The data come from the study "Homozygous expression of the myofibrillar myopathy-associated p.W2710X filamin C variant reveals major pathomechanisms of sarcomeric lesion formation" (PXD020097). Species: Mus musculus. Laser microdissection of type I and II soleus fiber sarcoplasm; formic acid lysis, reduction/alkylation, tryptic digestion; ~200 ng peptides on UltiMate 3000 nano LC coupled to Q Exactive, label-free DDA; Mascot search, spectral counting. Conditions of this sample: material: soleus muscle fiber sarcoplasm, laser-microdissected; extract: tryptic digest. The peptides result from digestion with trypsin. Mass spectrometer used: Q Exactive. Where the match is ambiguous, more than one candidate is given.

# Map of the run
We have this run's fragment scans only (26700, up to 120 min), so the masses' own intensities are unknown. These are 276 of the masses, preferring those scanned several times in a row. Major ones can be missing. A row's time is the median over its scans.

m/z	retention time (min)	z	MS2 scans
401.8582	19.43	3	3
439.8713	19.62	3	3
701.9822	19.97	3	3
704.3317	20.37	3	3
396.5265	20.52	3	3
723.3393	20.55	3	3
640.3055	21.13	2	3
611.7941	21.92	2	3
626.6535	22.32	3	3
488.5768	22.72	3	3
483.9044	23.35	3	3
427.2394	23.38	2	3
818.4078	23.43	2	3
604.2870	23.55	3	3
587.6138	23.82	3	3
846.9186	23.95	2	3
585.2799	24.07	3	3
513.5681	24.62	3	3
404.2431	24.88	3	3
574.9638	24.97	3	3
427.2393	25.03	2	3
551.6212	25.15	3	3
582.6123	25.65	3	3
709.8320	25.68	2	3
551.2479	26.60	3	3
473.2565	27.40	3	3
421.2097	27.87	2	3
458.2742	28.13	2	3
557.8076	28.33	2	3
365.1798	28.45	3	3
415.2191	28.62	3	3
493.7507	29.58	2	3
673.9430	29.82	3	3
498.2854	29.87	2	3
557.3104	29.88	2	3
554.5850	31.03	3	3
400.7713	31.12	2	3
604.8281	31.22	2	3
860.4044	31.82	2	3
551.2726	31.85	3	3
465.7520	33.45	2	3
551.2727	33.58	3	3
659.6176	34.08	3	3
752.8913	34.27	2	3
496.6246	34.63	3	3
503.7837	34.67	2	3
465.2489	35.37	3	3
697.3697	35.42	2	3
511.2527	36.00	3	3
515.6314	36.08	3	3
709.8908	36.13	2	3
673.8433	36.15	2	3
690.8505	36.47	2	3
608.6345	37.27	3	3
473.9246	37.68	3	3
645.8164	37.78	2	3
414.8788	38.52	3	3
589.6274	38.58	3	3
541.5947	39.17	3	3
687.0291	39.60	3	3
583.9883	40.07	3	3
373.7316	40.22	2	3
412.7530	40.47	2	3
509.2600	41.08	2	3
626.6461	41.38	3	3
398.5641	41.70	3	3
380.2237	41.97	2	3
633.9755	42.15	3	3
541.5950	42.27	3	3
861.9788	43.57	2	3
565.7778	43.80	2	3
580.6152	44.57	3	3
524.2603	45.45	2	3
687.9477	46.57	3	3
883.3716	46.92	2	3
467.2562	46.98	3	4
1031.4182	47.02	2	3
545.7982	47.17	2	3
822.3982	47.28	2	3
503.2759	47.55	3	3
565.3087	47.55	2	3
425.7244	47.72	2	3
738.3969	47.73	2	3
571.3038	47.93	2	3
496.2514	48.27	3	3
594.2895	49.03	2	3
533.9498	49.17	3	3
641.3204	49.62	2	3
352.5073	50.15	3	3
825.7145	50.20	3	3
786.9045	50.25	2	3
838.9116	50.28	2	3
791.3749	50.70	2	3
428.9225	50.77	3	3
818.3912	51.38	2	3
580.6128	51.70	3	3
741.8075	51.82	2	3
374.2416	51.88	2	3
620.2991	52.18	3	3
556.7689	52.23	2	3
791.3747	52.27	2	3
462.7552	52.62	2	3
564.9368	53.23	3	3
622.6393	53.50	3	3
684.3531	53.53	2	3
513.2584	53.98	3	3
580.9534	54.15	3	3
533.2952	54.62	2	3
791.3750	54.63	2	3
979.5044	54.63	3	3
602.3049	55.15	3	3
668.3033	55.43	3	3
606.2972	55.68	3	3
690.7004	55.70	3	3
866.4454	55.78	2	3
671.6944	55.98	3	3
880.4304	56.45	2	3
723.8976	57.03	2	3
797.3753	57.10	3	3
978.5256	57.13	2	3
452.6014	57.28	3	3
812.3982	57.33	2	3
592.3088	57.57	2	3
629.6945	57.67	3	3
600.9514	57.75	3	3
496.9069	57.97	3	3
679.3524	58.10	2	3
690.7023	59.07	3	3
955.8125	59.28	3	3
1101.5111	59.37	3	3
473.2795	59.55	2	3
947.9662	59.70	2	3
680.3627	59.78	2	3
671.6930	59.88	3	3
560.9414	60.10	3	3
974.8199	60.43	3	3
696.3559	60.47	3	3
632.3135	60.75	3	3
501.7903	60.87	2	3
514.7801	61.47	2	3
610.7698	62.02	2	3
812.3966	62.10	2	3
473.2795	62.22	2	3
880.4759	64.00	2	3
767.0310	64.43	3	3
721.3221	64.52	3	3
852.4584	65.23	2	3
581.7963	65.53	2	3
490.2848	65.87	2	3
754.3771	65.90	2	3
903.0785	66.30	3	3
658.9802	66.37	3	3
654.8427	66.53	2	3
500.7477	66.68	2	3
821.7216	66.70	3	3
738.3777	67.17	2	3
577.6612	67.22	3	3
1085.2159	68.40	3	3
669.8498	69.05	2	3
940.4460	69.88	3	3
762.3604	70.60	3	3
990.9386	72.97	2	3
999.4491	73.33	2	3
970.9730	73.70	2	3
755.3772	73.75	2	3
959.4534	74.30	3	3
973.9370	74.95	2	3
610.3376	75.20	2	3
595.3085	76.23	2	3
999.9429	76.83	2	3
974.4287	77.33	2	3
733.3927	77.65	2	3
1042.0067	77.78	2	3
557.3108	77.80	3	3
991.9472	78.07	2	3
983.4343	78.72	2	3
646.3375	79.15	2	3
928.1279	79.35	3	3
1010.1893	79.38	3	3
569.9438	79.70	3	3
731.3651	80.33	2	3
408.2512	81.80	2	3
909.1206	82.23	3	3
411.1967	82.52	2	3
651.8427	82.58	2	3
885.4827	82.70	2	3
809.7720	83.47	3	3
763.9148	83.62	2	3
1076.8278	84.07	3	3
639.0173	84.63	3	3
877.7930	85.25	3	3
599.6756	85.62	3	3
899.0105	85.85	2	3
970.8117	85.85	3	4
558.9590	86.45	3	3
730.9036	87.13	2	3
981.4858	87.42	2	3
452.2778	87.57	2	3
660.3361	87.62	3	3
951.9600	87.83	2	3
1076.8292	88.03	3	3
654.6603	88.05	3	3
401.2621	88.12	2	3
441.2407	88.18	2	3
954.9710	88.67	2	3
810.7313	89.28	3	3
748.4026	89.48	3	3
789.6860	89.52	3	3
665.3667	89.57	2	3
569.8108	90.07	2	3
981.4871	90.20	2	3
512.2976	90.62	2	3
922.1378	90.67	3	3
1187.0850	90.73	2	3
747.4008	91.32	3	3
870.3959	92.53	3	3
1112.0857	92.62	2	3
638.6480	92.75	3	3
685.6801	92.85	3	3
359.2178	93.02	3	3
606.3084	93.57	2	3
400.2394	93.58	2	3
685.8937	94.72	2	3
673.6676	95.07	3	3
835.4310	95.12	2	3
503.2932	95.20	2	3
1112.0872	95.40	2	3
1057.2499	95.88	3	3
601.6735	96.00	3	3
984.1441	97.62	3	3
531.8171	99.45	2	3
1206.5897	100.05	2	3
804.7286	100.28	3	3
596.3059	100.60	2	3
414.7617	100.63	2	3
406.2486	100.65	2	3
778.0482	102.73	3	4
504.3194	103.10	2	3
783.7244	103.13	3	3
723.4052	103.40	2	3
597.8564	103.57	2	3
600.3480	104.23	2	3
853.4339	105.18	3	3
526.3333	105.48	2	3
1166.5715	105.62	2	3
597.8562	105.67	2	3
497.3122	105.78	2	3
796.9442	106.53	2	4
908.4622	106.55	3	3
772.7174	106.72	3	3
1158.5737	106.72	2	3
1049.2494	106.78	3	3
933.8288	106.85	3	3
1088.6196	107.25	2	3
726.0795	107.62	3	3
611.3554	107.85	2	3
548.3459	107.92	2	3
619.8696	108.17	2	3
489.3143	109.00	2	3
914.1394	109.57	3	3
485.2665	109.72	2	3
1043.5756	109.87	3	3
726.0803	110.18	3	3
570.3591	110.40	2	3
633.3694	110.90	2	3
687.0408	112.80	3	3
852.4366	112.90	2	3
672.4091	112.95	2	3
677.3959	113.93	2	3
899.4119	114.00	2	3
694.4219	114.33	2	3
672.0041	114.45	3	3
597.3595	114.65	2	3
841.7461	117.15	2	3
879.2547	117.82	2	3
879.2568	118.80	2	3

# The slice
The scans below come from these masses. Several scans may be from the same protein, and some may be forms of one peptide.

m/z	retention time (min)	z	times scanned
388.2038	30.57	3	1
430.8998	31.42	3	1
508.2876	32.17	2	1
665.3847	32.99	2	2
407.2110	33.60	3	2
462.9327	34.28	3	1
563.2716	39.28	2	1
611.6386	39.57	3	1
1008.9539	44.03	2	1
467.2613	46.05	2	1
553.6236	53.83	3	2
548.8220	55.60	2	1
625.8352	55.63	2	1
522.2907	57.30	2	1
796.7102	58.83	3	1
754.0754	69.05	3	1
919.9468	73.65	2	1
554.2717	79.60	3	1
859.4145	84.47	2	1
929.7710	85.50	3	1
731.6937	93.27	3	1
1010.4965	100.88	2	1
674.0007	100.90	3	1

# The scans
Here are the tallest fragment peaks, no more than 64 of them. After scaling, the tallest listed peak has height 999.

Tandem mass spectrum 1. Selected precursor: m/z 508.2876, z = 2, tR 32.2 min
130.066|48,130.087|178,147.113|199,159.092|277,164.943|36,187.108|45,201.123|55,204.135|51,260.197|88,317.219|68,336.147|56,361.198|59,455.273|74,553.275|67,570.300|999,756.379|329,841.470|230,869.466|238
Possible sequences:
1. RVAQDWLK, probability 80%
Marked peaks:
147.113 → y1+ +K
260.197 → y2+ +L
455.273 → b4+
570.300 → b5+ +D
756.379 → b6+ +W
869.466 → b7+ +L
130.087 → y1-NH3+
553.275 → b5-NH3+
841.470 → a7+
159.092 → immonium W

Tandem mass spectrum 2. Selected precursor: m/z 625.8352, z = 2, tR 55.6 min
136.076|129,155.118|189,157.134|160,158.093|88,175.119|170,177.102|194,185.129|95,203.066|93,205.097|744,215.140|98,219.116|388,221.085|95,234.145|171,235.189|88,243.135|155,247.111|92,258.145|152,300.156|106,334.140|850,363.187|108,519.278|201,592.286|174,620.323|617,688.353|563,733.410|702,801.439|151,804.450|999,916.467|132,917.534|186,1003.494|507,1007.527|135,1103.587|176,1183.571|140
Possible sequences:
1. FGELALTK[Formyl]ESK, probability 90%
Marked peaks:
234.145 → y2+ +SK
363.187 → y3+ +E
519.278 → y4+ +K[Formyl]
620.323 → y5+ +T
733.410 → y6+ +L
804.450 → y7+ +A
917.534 → y8+ +L
1103.587 → y10+ +GE
205.097 → b2+ +FG
334.140 → b3+ +E
177.102 → a2+
157.134 → internal LA-CO
185.129 → internal LA
215.140 → internal LT
243.135 → internal EL
258.145 → internal TK[Formyl]
300.156 → internal GEL

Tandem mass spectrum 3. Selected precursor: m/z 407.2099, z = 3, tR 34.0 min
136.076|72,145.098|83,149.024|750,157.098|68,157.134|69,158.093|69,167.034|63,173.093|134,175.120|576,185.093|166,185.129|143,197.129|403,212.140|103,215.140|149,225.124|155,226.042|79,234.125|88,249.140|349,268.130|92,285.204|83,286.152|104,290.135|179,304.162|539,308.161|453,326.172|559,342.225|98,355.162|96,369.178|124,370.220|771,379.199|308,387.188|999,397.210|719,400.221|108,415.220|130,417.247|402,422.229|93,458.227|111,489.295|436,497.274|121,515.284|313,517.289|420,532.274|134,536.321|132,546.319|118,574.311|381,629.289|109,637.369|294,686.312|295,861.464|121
Possible sequences:
1. [Carbamidomethyl]-RVGFGNDLER, probability 75%
Marked peaks:
175.120 → y1+ +R
304.162 → y2+ +E
417.247 → y3+ +L
532.274 → y4+ +D
370.220 → b3+ +[Carbamidomethyl]-RVG
517.289 → b4+ +F
574.311 → b5+ +G
158.093 → y1-NH3+
286.152 → y2-H2O+
400.221 → y3-NH3+
629.289 → y5-NH3+
686.312 → y6-NH3+
285.204 → a2+
342.225 → a3+
489.295 → a4+
546.319 → a5+

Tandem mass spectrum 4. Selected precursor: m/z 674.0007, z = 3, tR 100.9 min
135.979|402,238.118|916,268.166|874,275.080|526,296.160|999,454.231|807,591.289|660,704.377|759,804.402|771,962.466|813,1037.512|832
Possible sequences:
1. [Gln->pyro-Glu]-QALATPSAPYDFALLNC[Carbamidomethyl]GK, probability 60%
Marked peaks:
591.289 → y5+
704.377 → y6+ +L
1037.512 → y9+ +DFA
296.160 → b3+ +[Gln->pyro-Glu]-QAL
268.166 → a3+
275.080 → internal NC[Carbamidomethyl]

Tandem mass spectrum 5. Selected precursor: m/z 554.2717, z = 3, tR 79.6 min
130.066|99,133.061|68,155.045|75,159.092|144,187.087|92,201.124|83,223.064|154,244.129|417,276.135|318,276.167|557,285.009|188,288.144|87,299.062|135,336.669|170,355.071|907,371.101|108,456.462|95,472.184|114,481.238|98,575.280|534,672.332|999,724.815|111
Possible sequences:
1. DC[Carbamidomethyl]LTLTWVPPSDTR, probability 60%
Marked peaks:
276.167 → y2+ +TR
575.280 → y5+ +PSD
288.144 → y5++
672.332 → y6+ +P
336.669 → y6++
472.184 → b4-H2O+
159.092 → immonium W

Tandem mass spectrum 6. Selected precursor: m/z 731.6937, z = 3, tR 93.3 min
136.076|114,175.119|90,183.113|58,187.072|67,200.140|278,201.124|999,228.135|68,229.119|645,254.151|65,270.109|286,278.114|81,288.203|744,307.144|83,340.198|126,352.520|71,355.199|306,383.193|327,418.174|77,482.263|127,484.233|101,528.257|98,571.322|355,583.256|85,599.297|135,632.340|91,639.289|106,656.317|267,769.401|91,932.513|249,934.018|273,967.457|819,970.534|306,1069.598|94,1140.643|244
Possible sequences:
1. [Carbamidomethyl]-AVNWAGIGELSAPSSLFEC[Carbamidomethyl]K, probability 35%
Marked peaks:
307.144 → y2+ +C[Carbamidomethyl]K
583.256 → y4+ +FE
967.457 → y8+
484.233 → y8++
228.135 → b2+ +[Carbamidomethyl]-AV
528.257 → b4+ +NW
599.297 → b5+ +A
656.317 → b6+ +G
769.401 → b7+ +I
418.174 → y3-H2O+
639.289 → b6-NH3+
200.140 → a2+

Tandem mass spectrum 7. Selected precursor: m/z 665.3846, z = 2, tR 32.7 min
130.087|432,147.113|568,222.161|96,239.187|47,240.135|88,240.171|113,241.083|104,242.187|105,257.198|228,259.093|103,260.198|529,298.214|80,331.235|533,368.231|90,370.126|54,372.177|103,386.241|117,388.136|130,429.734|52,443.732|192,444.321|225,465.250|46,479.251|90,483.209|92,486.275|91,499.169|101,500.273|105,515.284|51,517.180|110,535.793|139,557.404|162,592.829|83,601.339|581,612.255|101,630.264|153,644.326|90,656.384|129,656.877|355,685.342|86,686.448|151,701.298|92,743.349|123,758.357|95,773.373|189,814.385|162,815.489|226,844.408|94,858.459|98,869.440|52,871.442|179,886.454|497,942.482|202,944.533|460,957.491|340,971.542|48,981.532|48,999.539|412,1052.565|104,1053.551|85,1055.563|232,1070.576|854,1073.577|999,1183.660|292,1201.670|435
Possible sequences:
1. KKEEEELIALK, probability 99%
Marked peaks:
147.113 → y1+ +K
260.198 → y2+ +L
331.235 → y3+ +A
444.321 → y4+ +I
557.404 → y5+ +L
686.448 → y6+ +E
815.489 → y7+ +E
944.533 → y8+ +E
1073.577 → y9+ +E
1201.670 → y10+ +K
601.339 → y10++
257.198 → b2+ +KK
386.241 → b3+ +E
515.284 → b4+ +E
644.326 → b5+ +E
773.373 → b6+ +E
886.454 → b7+ +L
443.732 → b7++
999.539 → b8+ +I
500.273 → b8++
1070.576 → b9+ +A
535.793 → b9++
1183.660 → b10+ +L
130.087 → y1-NH3+
242.187 → y2-H2O+
1055.563 → y9-H2O+
592.829 → y10-NH3++
239.187 → b2-H2O+
240.171 → b2-NH3+
368.231 → b3-H2O+
981.532 → b8-H2O+
1052.565 → b9-H2O+
1053.551 → b9-NH3+
858.459 → a7+
971.542 → a8+
656.384 → precursor-H2O++
656.877 → precursor-NH3++
241.083 → internal EE-H2O
259.093 → internal EE
298.214 → internal LIA
370.126 → internal EEE-H2O
372.177 → internal EEL
388.136 → internal EEE
517.180 → internal EEEE

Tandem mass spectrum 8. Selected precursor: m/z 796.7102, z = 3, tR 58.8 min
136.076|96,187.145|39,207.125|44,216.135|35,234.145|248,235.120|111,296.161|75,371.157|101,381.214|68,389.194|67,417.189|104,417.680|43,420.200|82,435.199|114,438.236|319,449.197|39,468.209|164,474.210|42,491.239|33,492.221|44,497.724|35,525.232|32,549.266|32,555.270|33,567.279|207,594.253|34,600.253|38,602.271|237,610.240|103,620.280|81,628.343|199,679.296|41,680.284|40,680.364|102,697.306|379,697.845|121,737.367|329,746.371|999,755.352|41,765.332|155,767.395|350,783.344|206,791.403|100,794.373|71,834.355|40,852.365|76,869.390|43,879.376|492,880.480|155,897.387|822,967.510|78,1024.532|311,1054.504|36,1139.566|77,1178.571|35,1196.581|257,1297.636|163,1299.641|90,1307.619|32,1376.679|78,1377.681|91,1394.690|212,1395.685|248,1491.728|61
Possible sequences:
1. EAPHGQYNPPTGDGSLSIEGFSK, probability 99%
Marked peaks:
234.145 → y2+ +SK
381.214 → y3+ +F
438.236 → y4+ +G
567.279 → y5+ +E
680.364 → y6+ +I
767.395 → y7+ +S
880.480 → y8+ +L
967.510 → y9+ +S
1024.532 → y10+ +G
1139.566 → y11+ +D
1196.581 → y12+ +G
1297.636 → y13+ +T
1394.690 → y14+ +P
697.845 → y14++
1491.728 → y15+ +P
746.371 → y15++
435.199 → b4+
492.221 → b5+ +G
620.280 → b6+ +Q
783.344 → b7+ +Y
897.387 → b8+ +N
449.197 → b8++
497.724 → b9++ +P
216.135 → y2-H2O+
549.266 → y5-H2O+
1178.571 → y12-H2O+
1376.679 → y14-H2O+
737.367 → y15-H2O++
417.189 → b4-H2O+
474.210 → b5-H2O+
602.271 → b6-H2O+
765.332 → b7-H2O+
879.376 → b8-H2O+
755.352 → a7+
869.390 → a8+
207.125 → internal PH-CO
235.120 → internal PH
296.161 → internal PPT
371.157 → internal PTGD
420.200 → internal PHGQ
468.209 → internal PPTGD
525.232 → internal PPTGDG
697.306 → internal PHGQYN
136.076 → immonium Y
1377.681 → y14-H2O+ iso1
1395.685 → y14+ iso1

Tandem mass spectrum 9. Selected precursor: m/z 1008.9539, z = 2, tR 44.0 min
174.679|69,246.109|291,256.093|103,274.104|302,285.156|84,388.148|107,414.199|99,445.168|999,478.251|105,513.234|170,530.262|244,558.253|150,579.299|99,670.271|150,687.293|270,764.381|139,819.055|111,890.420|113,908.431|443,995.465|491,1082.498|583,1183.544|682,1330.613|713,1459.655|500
Possible sequences:
1. [Carbamidomethyl]-SENGLEFTSSGSANTETTK, probability 65%
2. SE[Carbamidomethyl]NGLEFTSSGSANTETTK, probability 5%
Marked peaks (best match):
478.251 → y4+
579.299 → y5+ +T
764.381 → y7+ +AN
908.431 → y9+ +GS
995.465 → y10+ +S
1082.498 → y11+ +S
1183.544 → y12+ +T
1330.613 → y13+ +F
1459.655 → y14+ +E
274.104 → b2+ +[Carbamidomethyl]-SE
388.148 → b3+ +N
445.168 → b4+ +G
558.253 → b5+ +L
687.293 → b6+ +E
890.420 → y9-H2O+
256.093 → b2-H2O+
670.271 → b6-NH3+
246.109 → a2+
285.156 → internal NGL
414.199 → internal ENGL

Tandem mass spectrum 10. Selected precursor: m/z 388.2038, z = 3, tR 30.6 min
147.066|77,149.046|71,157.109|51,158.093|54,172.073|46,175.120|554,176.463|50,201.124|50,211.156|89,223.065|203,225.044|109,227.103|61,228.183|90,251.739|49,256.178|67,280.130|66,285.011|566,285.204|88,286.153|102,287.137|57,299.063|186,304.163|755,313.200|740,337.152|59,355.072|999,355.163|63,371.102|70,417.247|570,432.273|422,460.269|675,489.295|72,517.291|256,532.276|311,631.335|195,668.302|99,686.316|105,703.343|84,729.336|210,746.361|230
Possible sequences:
1. RVGFGNDLER, probability 99%
Marked peaks:
175.120 → y1+ +R
304.163 → y2+ +E
417.247 → y3+ +L
532.276 → y4+ +D
703.343 → y6+ +GN
256.178 → b2+ +RV
313.200 → b3+ +G
460.269 → b4+ +F
517.291 → b5+ +G
631.335 → b6+ +N
746.361 → b7+ +D
157.109 → y1-H2O+
158.093 → y1-NH3+
286.153 → y2-H2O+
287.137 → y2-NH3+
686.316 → y6-NH3+
729.336 → b7-NH3+
228.183 → a2+
285.204 → a3+
432.273 → a4+
489.295 → a5+
172.073 → internal GN

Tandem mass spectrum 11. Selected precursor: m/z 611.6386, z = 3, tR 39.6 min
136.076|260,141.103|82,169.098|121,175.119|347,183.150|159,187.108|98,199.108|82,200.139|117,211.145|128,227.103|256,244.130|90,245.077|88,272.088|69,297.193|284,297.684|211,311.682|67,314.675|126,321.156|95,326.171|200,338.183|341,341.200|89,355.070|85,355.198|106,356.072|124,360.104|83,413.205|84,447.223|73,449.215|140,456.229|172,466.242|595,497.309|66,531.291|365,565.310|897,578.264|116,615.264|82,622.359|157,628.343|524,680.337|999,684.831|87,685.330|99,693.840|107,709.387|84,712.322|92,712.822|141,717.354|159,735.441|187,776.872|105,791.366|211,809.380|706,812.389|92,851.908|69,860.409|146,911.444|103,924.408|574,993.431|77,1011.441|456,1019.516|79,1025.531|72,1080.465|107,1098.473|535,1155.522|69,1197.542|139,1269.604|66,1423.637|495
Possible sequences:
1. LPAKPEVSSDEDVQYR, probability 99%
Marked peaks:
175.119 → y1+ +R
338.183 → y2+ +Y
466.242 → y3+ +Q
565.310 → y4+ +V
680.337 → y5+ +D
809.380 → y6+ +E
924.408 → y7+ +D
1011.441 → y8+ +S
1098.473 → y9+ +S
1197.542 → y10+ +V
1423.637 → y12+ +PE
712.322 → y12++
860.409 → y15++ +PAK
211.145 → b2+ +LP
735.441 → b7+
321.156 → y2-NH3+
449.215 → y3-NH3+
791.366 → y6-H2O+
993.431 → y8-H2O+
1080.465 → y9-H2O+
851.908 → y15-NH3++
183.150 → a2+
141.103 → internal PA-CO
169.098 → internal PA
187.108 → internal VS
199.108 → internal PE-CO
200.139 → internal AK
227.103 → internal PE
245.077 → internal DE
297.193 → internal PAK
326.171 → internal PEV
355.198 → internal KPE
360.104 → internal DED
413.205 → internal PEVS
615.264 → internal PEVSSD
622.359 → internal PAKPEV
136.076 → immonium Y
712.822 → y12++ iso1

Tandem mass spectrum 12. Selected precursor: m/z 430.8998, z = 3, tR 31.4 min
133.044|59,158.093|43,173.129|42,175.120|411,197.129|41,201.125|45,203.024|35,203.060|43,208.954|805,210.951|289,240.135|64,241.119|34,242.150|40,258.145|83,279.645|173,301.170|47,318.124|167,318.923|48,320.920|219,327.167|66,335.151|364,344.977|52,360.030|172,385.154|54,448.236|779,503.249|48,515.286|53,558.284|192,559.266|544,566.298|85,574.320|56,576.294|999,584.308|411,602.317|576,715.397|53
Possible sequences:
1. KEVTGSIQLC[Carbamidomethyl]R, probability 99%
Marked peaks:
175.120 → y1+ +R
335.151 → y2+ +C[Carbamidomethyl]
448.236 → y3+ +L
576.294 → y4+ +Q
258.145 → b2+ +KE
515.286 → b5+ +VTG
602.317 → b6+ +S
715.397 → b7+ +I
158.093 → y1-NH3+
318.124 → y2-NH3+
558.284 → y4-H2O+
559.266 → y4-NH3+
240.135 → b2-H2O+
241.119 → b2-NH3+
584.308 → b6-H2O+
574.320 → a6+
173.129 → internal VT-CO
201.125 → internal VT
242.150 → internal IQ
133.044 → immonium C(cam)

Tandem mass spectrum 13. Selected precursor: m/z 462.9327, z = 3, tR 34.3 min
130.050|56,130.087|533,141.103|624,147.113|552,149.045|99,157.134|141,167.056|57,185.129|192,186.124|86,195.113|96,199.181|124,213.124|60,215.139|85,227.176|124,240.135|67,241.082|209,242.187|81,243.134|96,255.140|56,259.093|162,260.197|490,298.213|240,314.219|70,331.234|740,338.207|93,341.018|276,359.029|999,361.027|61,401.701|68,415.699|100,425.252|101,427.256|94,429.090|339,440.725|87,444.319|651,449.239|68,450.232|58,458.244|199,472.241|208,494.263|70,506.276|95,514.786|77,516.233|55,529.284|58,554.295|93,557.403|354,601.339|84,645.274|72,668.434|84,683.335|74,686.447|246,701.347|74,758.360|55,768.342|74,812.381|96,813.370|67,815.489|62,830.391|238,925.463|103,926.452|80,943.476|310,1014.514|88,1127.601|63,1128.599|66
Relative to scan 7, this peptide measures about 57.02 Da heavier. Recurring here: scan 7's y1+, y2+, y3+, y4+, y5+, y6+, y7+ and y10++. Shifted by that mass, divided by the ion's charge: that scan's b2+ to 314.219, b5+ to 701.347, b6+ to 830.391, b7+ to 943.476, b7++ to 472.241.
Possible sequences:
1. [Carbamidomethyl]-KKEEEELIALK, probability 85%
Marked peaks:
147.113 → y1+ +K
260.197 → y2+ +L
331.234 → y3+ +A
444.319 → y4+ +I
557.403 → y5+ +L
686.447 → y6+ +E
815.489 → y7+ +E
601.339 → y10++ +KEE
186.124 → b1+ +[Carbamidomethyl]-K
314.219 → b2+ +K
701.347 → b5+ +EEE
830.391 → b6+ +E
415.699 → b6++
943.476 → b7+ +L
472.241 → b7++
1127.601 → b9+ +IA
130.087 → y1-NH3+
242.187 → y2-H2O+
668.434 → y6-H2O+
425.252 → b3-H2O+
554.295 → b4-H2O+
683.335 → b5-H2O+
812.381 → b6-H2O+
813.370 → b6-NH3+
925.463 → b7-H2O+
926.452 → b7-NH3+
157.134 → internal IA-CO
185.129 → internal IA
199.181 → internal LI-CO
215.139 → internal EL-CO
227.176 → internal LI
241.082 → internal EE-H2O
243.134 → internal EL
259.093 → internal EE
298.213 → internal LIA
427.256 → internal ELIA
516.233 → internal KEEE
1128.599 → b9+ iso1

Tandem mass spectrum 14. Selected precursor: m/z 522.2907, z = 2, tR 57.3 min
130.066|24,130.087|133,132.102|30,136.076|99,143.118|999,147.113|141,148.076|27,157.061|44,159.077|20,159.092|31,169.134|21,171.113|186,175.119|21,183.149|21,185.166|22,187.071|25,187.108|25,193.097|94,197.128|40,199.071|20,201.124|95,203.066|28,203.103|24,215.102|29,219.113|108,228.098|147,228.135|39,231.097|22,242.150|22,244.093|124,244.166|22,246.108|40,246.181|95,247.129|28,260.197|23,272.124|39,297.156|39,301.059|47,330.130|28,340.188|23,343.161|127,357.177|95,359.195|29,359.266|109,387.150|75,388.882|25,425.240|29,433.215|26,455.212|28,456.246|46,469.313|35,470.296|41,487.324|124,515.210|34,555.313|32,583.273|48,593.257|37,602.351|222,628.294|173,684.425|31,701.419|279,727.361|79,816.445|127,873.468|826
Possible sequences:
1. GLGDVDQLVK, probability 99%
Marked peaks:
147.113 → y1+ +K
246.181 → y2+ +V
359.266 → y3+ +L
487.324 → y4+ +Q
602.351 → y5+ +D
701.419 → y6+ +V
816.445 → y7+ +D
873.468 → y8+ +G
171.113 → b2+ +GL
228.135 → b3+ +G
343.161 → b4+ +D
130.087 → y1-NH3+
469.313 → y4-H2O+
470.296 → y4-NH3+
143.118 → a2+
187.108 → internal DV-CO
215.102 → internal DV
242.150 → internal QL
244.093 → internal DQ
272.124 → internal GDV
330.130 → internal DVD
357.177 → internal DQL
387.150 → internal GDVD
456.246 → internal VDQL

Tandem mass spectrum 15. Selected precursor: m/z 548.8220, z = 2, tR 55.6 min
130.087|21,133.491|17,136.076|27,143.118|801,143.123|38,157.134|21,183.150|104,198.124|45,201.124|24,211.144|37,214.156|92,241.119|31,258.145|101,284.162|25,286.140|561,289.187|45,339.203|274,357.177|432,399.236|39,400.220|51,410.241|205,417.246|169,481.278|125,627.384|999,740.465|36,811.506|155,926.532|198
Possible sequences:
1. LGADIIPELR, probability 25%
2. LGDAIIPELR, probability 15%
3. ELGGIPIVGNK, probability 15%
Marked peaks (best match):
417.246 → y3+ +ELR
627.384 → y5+ +IP
740.465 → y6+ +I
926.532 → y8+ +AD
357.177 → b4+
399.236 → y3-H2O+
400.220 → y3-NH3+
143.118 → a2+
214.156 → a3+
183.150 → internal IP-CO
211.144 → internal IP

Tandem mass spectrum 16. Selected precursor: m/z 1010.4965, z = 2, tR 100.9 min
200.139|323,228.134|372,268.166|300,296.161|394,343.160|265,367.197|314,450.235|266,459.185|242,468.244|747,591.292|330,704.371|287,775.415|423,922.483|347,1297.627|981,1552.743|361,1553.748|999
Possible sequences:
1. [Gln->pyro-Glu]-QALATPSAPYDFALLNC[Carbamidomethyl]GK, probability 90%
Marked peaks:
591.292 → y5+
704.371 → y6+ +L
775.415 → y7+ +A
922.483 → y8+ +F
1297.627 → y11+ +PYD
1552.743 → y14+ +PSA
296.161 → b3+ +[Gln->pyro-Glu]-QAL
367.197 → b4+ +A
468.244 → b5+ +T
450.235 → b5-H2O+
268.166 → a3+
200.139 → internal LN-CO
228.134 → internal LN

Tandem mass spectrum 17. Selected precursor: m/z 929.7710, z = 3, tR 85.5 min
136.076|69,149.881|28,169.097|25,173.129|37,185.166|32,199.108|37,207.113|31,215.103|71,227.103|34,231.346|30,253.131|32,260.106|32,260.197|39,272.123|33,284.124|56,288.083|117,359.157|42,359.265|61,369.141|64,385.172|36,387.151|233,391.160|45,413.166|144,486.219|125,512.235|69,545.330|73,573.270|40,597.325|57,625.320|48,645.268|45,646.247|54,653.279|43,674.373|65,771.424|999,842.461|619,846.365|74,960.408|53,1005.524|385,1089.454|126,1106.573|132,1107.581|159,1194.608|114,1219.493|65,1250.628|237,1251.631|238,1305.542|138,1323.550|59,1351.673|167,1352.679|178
Possible sequences:
1. VDGDVC[Carbamidomethyl]SLNEFSITGSTYAPEGEVLK, probability 99%
Marked peaks:
260.197 → y2+ +LK
359.265 → y3+ +V
545.330 → y5+ +GE
674.373 → y6+ +E
771.424 → y7+ +P
842.461 → y8+ +A
1005.524 → y9+ +Y
1106.573 → y10+ +T
1250.628 → y12+ +GS
1351.673 → y13+ +T
215.103 → b2+ +VD
272.123 → b3+ +G
387.151 → b4+ +D
486.219 → b5+ +V
646.247 → b6+ +C[Carbamidomethyl]
846.365 → b8+ +SL
960.408 → b9+ +N
1089.454 → b10+ +E
1323.550 → b12+ +FS
369.141 → b4-H2O+
1219.493 → b11-NH3+
1305.542 → b12-H2O+
359.157 → a4+
169.097 → internal AP
199.108 → internal PE-CO
227.103 → internal PE
260.106 → internal VC[Carbamidomethyl]
284.124 → internal PEG
288.083 → internal DGD
391.160 → internal NEF
413.166 → internal PEGE
512.235 → internal PEGEV
625.320 → internal PEGEVL
136.076 → immonium Y
1107.581 → y10+ iso1
1251.631 → y12+ iso1
1352.679 → y13+ iso1

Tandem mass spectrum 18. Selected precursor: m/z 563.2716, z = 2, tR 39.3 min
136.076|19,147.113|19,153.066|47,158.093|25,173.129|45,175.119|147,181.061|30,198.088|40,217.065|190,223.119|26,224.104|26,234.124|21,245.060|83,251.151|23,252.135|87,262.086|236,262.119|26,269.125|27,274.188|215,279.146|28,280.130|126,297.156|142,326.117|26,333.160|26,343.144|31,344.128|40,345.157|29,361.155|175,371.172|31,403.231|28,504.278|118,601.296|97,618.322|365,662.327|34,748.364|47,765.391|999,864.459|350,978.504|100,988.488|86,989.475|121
Possible sequences:
1. M[Oxidation]NVFNTEVR, probability 99%
Marked peaks:
175.119 → y1+ +R
274.188 → y2+ +V
403.231 → y3+ +E
504.278 → y4+ +T
618.322 → y5+ +N
765.391 → y6+ +F
864.459 → y7+ +V
978.504 → y8+ +N
262.086 → b2+ +M[Oxidation]N
361.155 → b3+ +V
158.093 → y1-NH3+
601.296 → y5-NH3+
748.364 → y6-NH3+
198.088 → b2-CH4SO+
245.060 → b2-NH3+
297.156 → b3-CH4SO+
343.144 → b3-H2O+
344.128 → b3-NH3+
333.160 → a3+
234.124 → internal FN-CO
262.119 → internal FN

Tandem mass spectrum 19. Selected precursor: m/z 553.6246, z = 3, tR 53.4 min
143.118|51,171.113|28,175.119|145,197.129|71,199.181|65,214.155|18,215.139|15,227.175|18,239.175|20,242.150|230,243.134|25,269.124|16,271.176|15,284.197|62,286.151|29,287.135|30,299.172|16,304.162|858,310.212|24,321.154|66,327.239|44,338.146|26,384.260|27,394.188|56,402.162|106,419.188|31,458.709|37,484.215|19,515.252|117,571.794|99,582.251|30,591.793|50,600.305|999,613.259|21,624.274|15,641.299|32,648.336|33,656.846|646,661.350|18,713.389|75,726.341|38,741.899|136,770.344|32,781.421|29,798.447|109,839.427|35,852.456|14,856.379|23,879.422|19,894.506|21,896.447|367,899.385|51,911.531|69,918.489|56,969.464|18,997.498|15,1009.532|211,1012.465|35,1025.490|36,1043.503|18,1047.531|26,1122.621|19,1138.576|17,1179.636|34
Possible sequences: unidentified

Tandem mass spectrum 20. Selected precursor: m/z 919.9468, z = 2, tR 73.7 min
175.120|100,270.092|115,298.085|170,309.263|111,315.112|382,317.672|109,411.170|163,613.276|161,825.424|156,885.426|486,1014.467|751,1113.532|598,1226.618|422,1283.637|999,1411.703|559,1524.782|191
Possible sequences: no peptide assigned

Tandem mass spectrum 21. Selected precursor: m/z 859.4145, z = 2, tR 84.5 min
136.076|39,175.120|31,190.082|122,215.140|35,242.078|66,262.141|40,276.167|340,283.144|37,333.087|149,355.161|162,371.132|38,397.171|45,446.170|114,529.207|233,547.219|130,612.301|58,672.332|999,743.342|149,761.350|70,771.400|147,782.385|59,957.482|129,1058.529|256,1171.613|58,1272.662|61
Possible sequences:
1. [Carbamidomethyl]-DC[Carbamidomethyl]LTLTWVPPSDTR, probability 85%
Marked peaks:
175.120 → y1+ +R
276.167 → y2+ +T
672.332 → y6+
771.400 → y7+ +V
957.482 → y8+ +W
1058.529 → y9+ +T
1171.613 → y10+ +L
1272.662 → y11+ +T
333.087 → b2+ +[Carbamidomethyl]-DC[Carbamidomethyl]
446.170 → b3+ +L
547.219 → b4+ +T
761.350 → b6+ +LT
529.207 → b4-H2O+
743.342 → b6-H2O+
215.140 → internal LT
397.171 → internal PPSD

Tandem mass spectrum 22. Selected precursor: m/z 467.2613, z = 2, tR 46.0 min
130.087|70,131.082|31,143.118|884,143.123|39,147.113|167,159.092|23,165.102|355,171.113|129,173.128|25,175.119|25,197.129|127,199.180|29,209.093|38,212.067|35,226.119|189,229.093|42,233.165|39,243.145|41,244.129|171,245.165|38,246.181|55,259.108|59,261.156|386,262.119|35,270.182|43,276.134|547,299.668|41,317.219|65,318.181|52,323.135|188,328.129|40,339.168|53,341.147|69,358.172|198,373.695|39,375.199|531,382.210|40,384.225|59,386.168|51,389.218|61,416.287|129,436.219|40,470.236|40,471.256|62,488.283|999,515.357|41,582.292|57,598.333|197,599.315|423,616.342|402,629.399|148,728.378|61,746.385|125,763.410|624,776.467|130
Possible sequences:
1. AVFQLNNK, probability 99%
Marked peaks:
147.113 → y1+ +K
261.156 → y2+ +N
375.199 → y3+ +N
488.283 → y4+ +L
616.342 → y5+ +Q
763.410 → y6+ +F
382.210 → y6++
171.113 → b2+ +AV
318.181 → b3+ +F
130.087 → y1-NH3+
243.145 → y2-H2O+
244.129 → y2-NH3+
358.172 → y3-NH3+
471.256 → y4-NH3+
599.315 → y5-NH3+
746.385 → y6-NH3+
373.695 → y6-NH3++
143.118 → a2+
229.093 → internal NN
276.134 → internal FQ
389.218 → internal FQL
470.236 → internal QLNN

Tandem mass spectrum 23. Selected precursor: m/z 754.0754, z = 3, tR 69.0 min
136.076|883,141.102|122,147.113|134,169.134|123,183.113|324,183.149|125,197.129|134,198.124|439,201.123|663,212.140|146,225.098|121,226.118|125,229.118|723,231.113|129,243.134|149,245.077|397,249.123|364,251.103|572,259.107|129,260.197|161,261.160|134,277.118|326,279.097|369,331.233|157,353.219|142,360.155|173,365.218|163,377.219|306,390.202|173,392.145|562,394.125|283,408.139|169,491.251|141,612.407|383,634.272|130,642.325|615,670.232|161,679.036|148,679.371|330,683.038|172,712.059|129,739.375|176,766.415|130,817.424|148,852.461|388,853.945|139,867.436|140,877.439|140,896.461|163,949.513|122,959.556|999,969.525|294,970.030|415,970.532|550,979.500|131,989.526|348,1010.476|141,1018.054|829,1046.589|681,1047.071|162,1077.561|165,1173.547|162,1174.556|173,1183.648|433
Possible sequences:
1. [Carbamidomethyl]-APPPVAYNPIHSPSYPLAAIK, probability 65%
Marked peaks:
147.113 → y1+ +K
260.197 → y2+ +I
331.233 → y3+ +A
612.407 → y6+ +PLA
959.556 → y9+ +PSY
1046.589 → y10+ +S
1183.648 → y11+ +H
969.525 → y18++
1018.054 → y19++ +P
679.036 → y19+++
226.118 → b2+ +[Carbamidomethyl]-AP
867.436 → b8+
642.325 → b12-H2O++
198.124 → a2+
353.219 → internal PLAA
365.218 → internal PPVA
136.076 → immonium Y
679.371 → y19+++ iso1
970.030 → y18++ iso1
970.532 → y18++ iso2

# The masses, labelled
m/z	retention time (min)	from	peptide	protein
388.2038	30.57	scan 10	RVGFGNDLER	Myom3
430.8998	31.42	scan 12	KEVTGSIQLC[Carbamidomethyl]R	Atp2a1
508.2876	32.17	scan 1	RVAQDWLK (uncertain)	Immt, if the peptide is right
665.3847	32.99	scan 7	KKEEEELIALK	Tnnt3 (or a close relative)
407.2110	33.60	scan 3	[Carbamidomethyl]-RVGFGNDLER (uncertain)	Myom3, if the peptide is right
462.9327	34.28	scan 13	[Carbamidomethyl]-KKEEEELIALK	Tnnt3 (or a close relative)
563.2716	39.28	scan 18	M[Oxidation]NVFNTEVR	Atp2a1
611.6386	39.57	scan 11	LPAKPEVSSDEDVQYR	Hadha
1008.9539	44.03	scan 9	[Carbamidomethyl]-SENGLEFTSSGSANTETTK (uncertain)	Vdac1, if the peptide is right
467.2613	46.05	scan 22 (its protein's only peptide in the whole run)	AVFQLNNK	Efcab3 (rests on one peptide)
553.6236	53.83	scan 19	no label	-
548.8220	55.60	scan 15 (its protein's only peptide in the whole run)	LGADIIPELR (only a guess)	Zmym1, if the peptide is right (rests on one peptide)
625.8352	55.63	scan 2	FGELALTK[Formyl]ESK	Hadha
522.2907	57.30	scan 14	GLGDVDQLVK	Lpl
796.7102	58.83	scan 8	EAPHGQYNPPTGDGSLSIEGFSK	Myom3
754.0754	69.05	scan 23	[Carbamidomethyl]-APPPVAYNPIHSPSYPLAAIK (uncertain)	Synpo2, if the peptide is right
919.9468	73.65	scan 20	no label	-
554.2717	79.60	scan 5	DC[Carbamidomethyl]LTLTWVPPSDTR (uncertain)	Myom3, if the peptide is right
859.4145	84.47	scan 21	[Carbamidomethyl]-DC[Carbamidomethyl]LTLTWVPPSDTR	Myom3
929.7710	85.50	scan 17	VDGDVC[Carbamidomethyl]SLNEFSITGSTYAPEGEVLK	Atp2a1
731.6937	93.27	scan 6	[Carbamidomethyl]-AVNWAGIGELSAPSSLFEC[Carbamidomethyl]K (only a guess)	Myom3, if the peptide is right
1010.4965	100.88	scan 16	[Gln->pyro-Glu]-QALATPSAPYDFALLNC[Carbamidomethyl]GK	Myom3
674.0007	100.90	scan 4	[Gln->pyro-Glu]-QALATPSAPYDFALLNC[Carbamidomethyl]GK (uncertain)	Myom3, if the peptide is right

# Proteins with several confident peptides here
- Scans 2 and 11: 2 peptides of Trifunctional enzyme subunit alpha, mitochondrial (Hadha, Q8BMS1). These scans cover residues 327-337 and 661-676 of its 763 residues.
- Scans 8, 10, 16 and 21: 4 peptides of Myomesin-3 (Myom3, A2ABU4). These scans cover residues 101-110, 388-401, 697-715 and 1161-1183 of its 1439 residues. Scans 3, 4, 5 and 6 may belong here too.
- Scans 12, 17 and 18: 3 peptides of Sarcoplasmic/endoplasmic reticulum calcium ATPase 1 (Atp2a1, Q8R429). These scans cover residues 372-397, 452-460 and 605-615 of its 994 residues.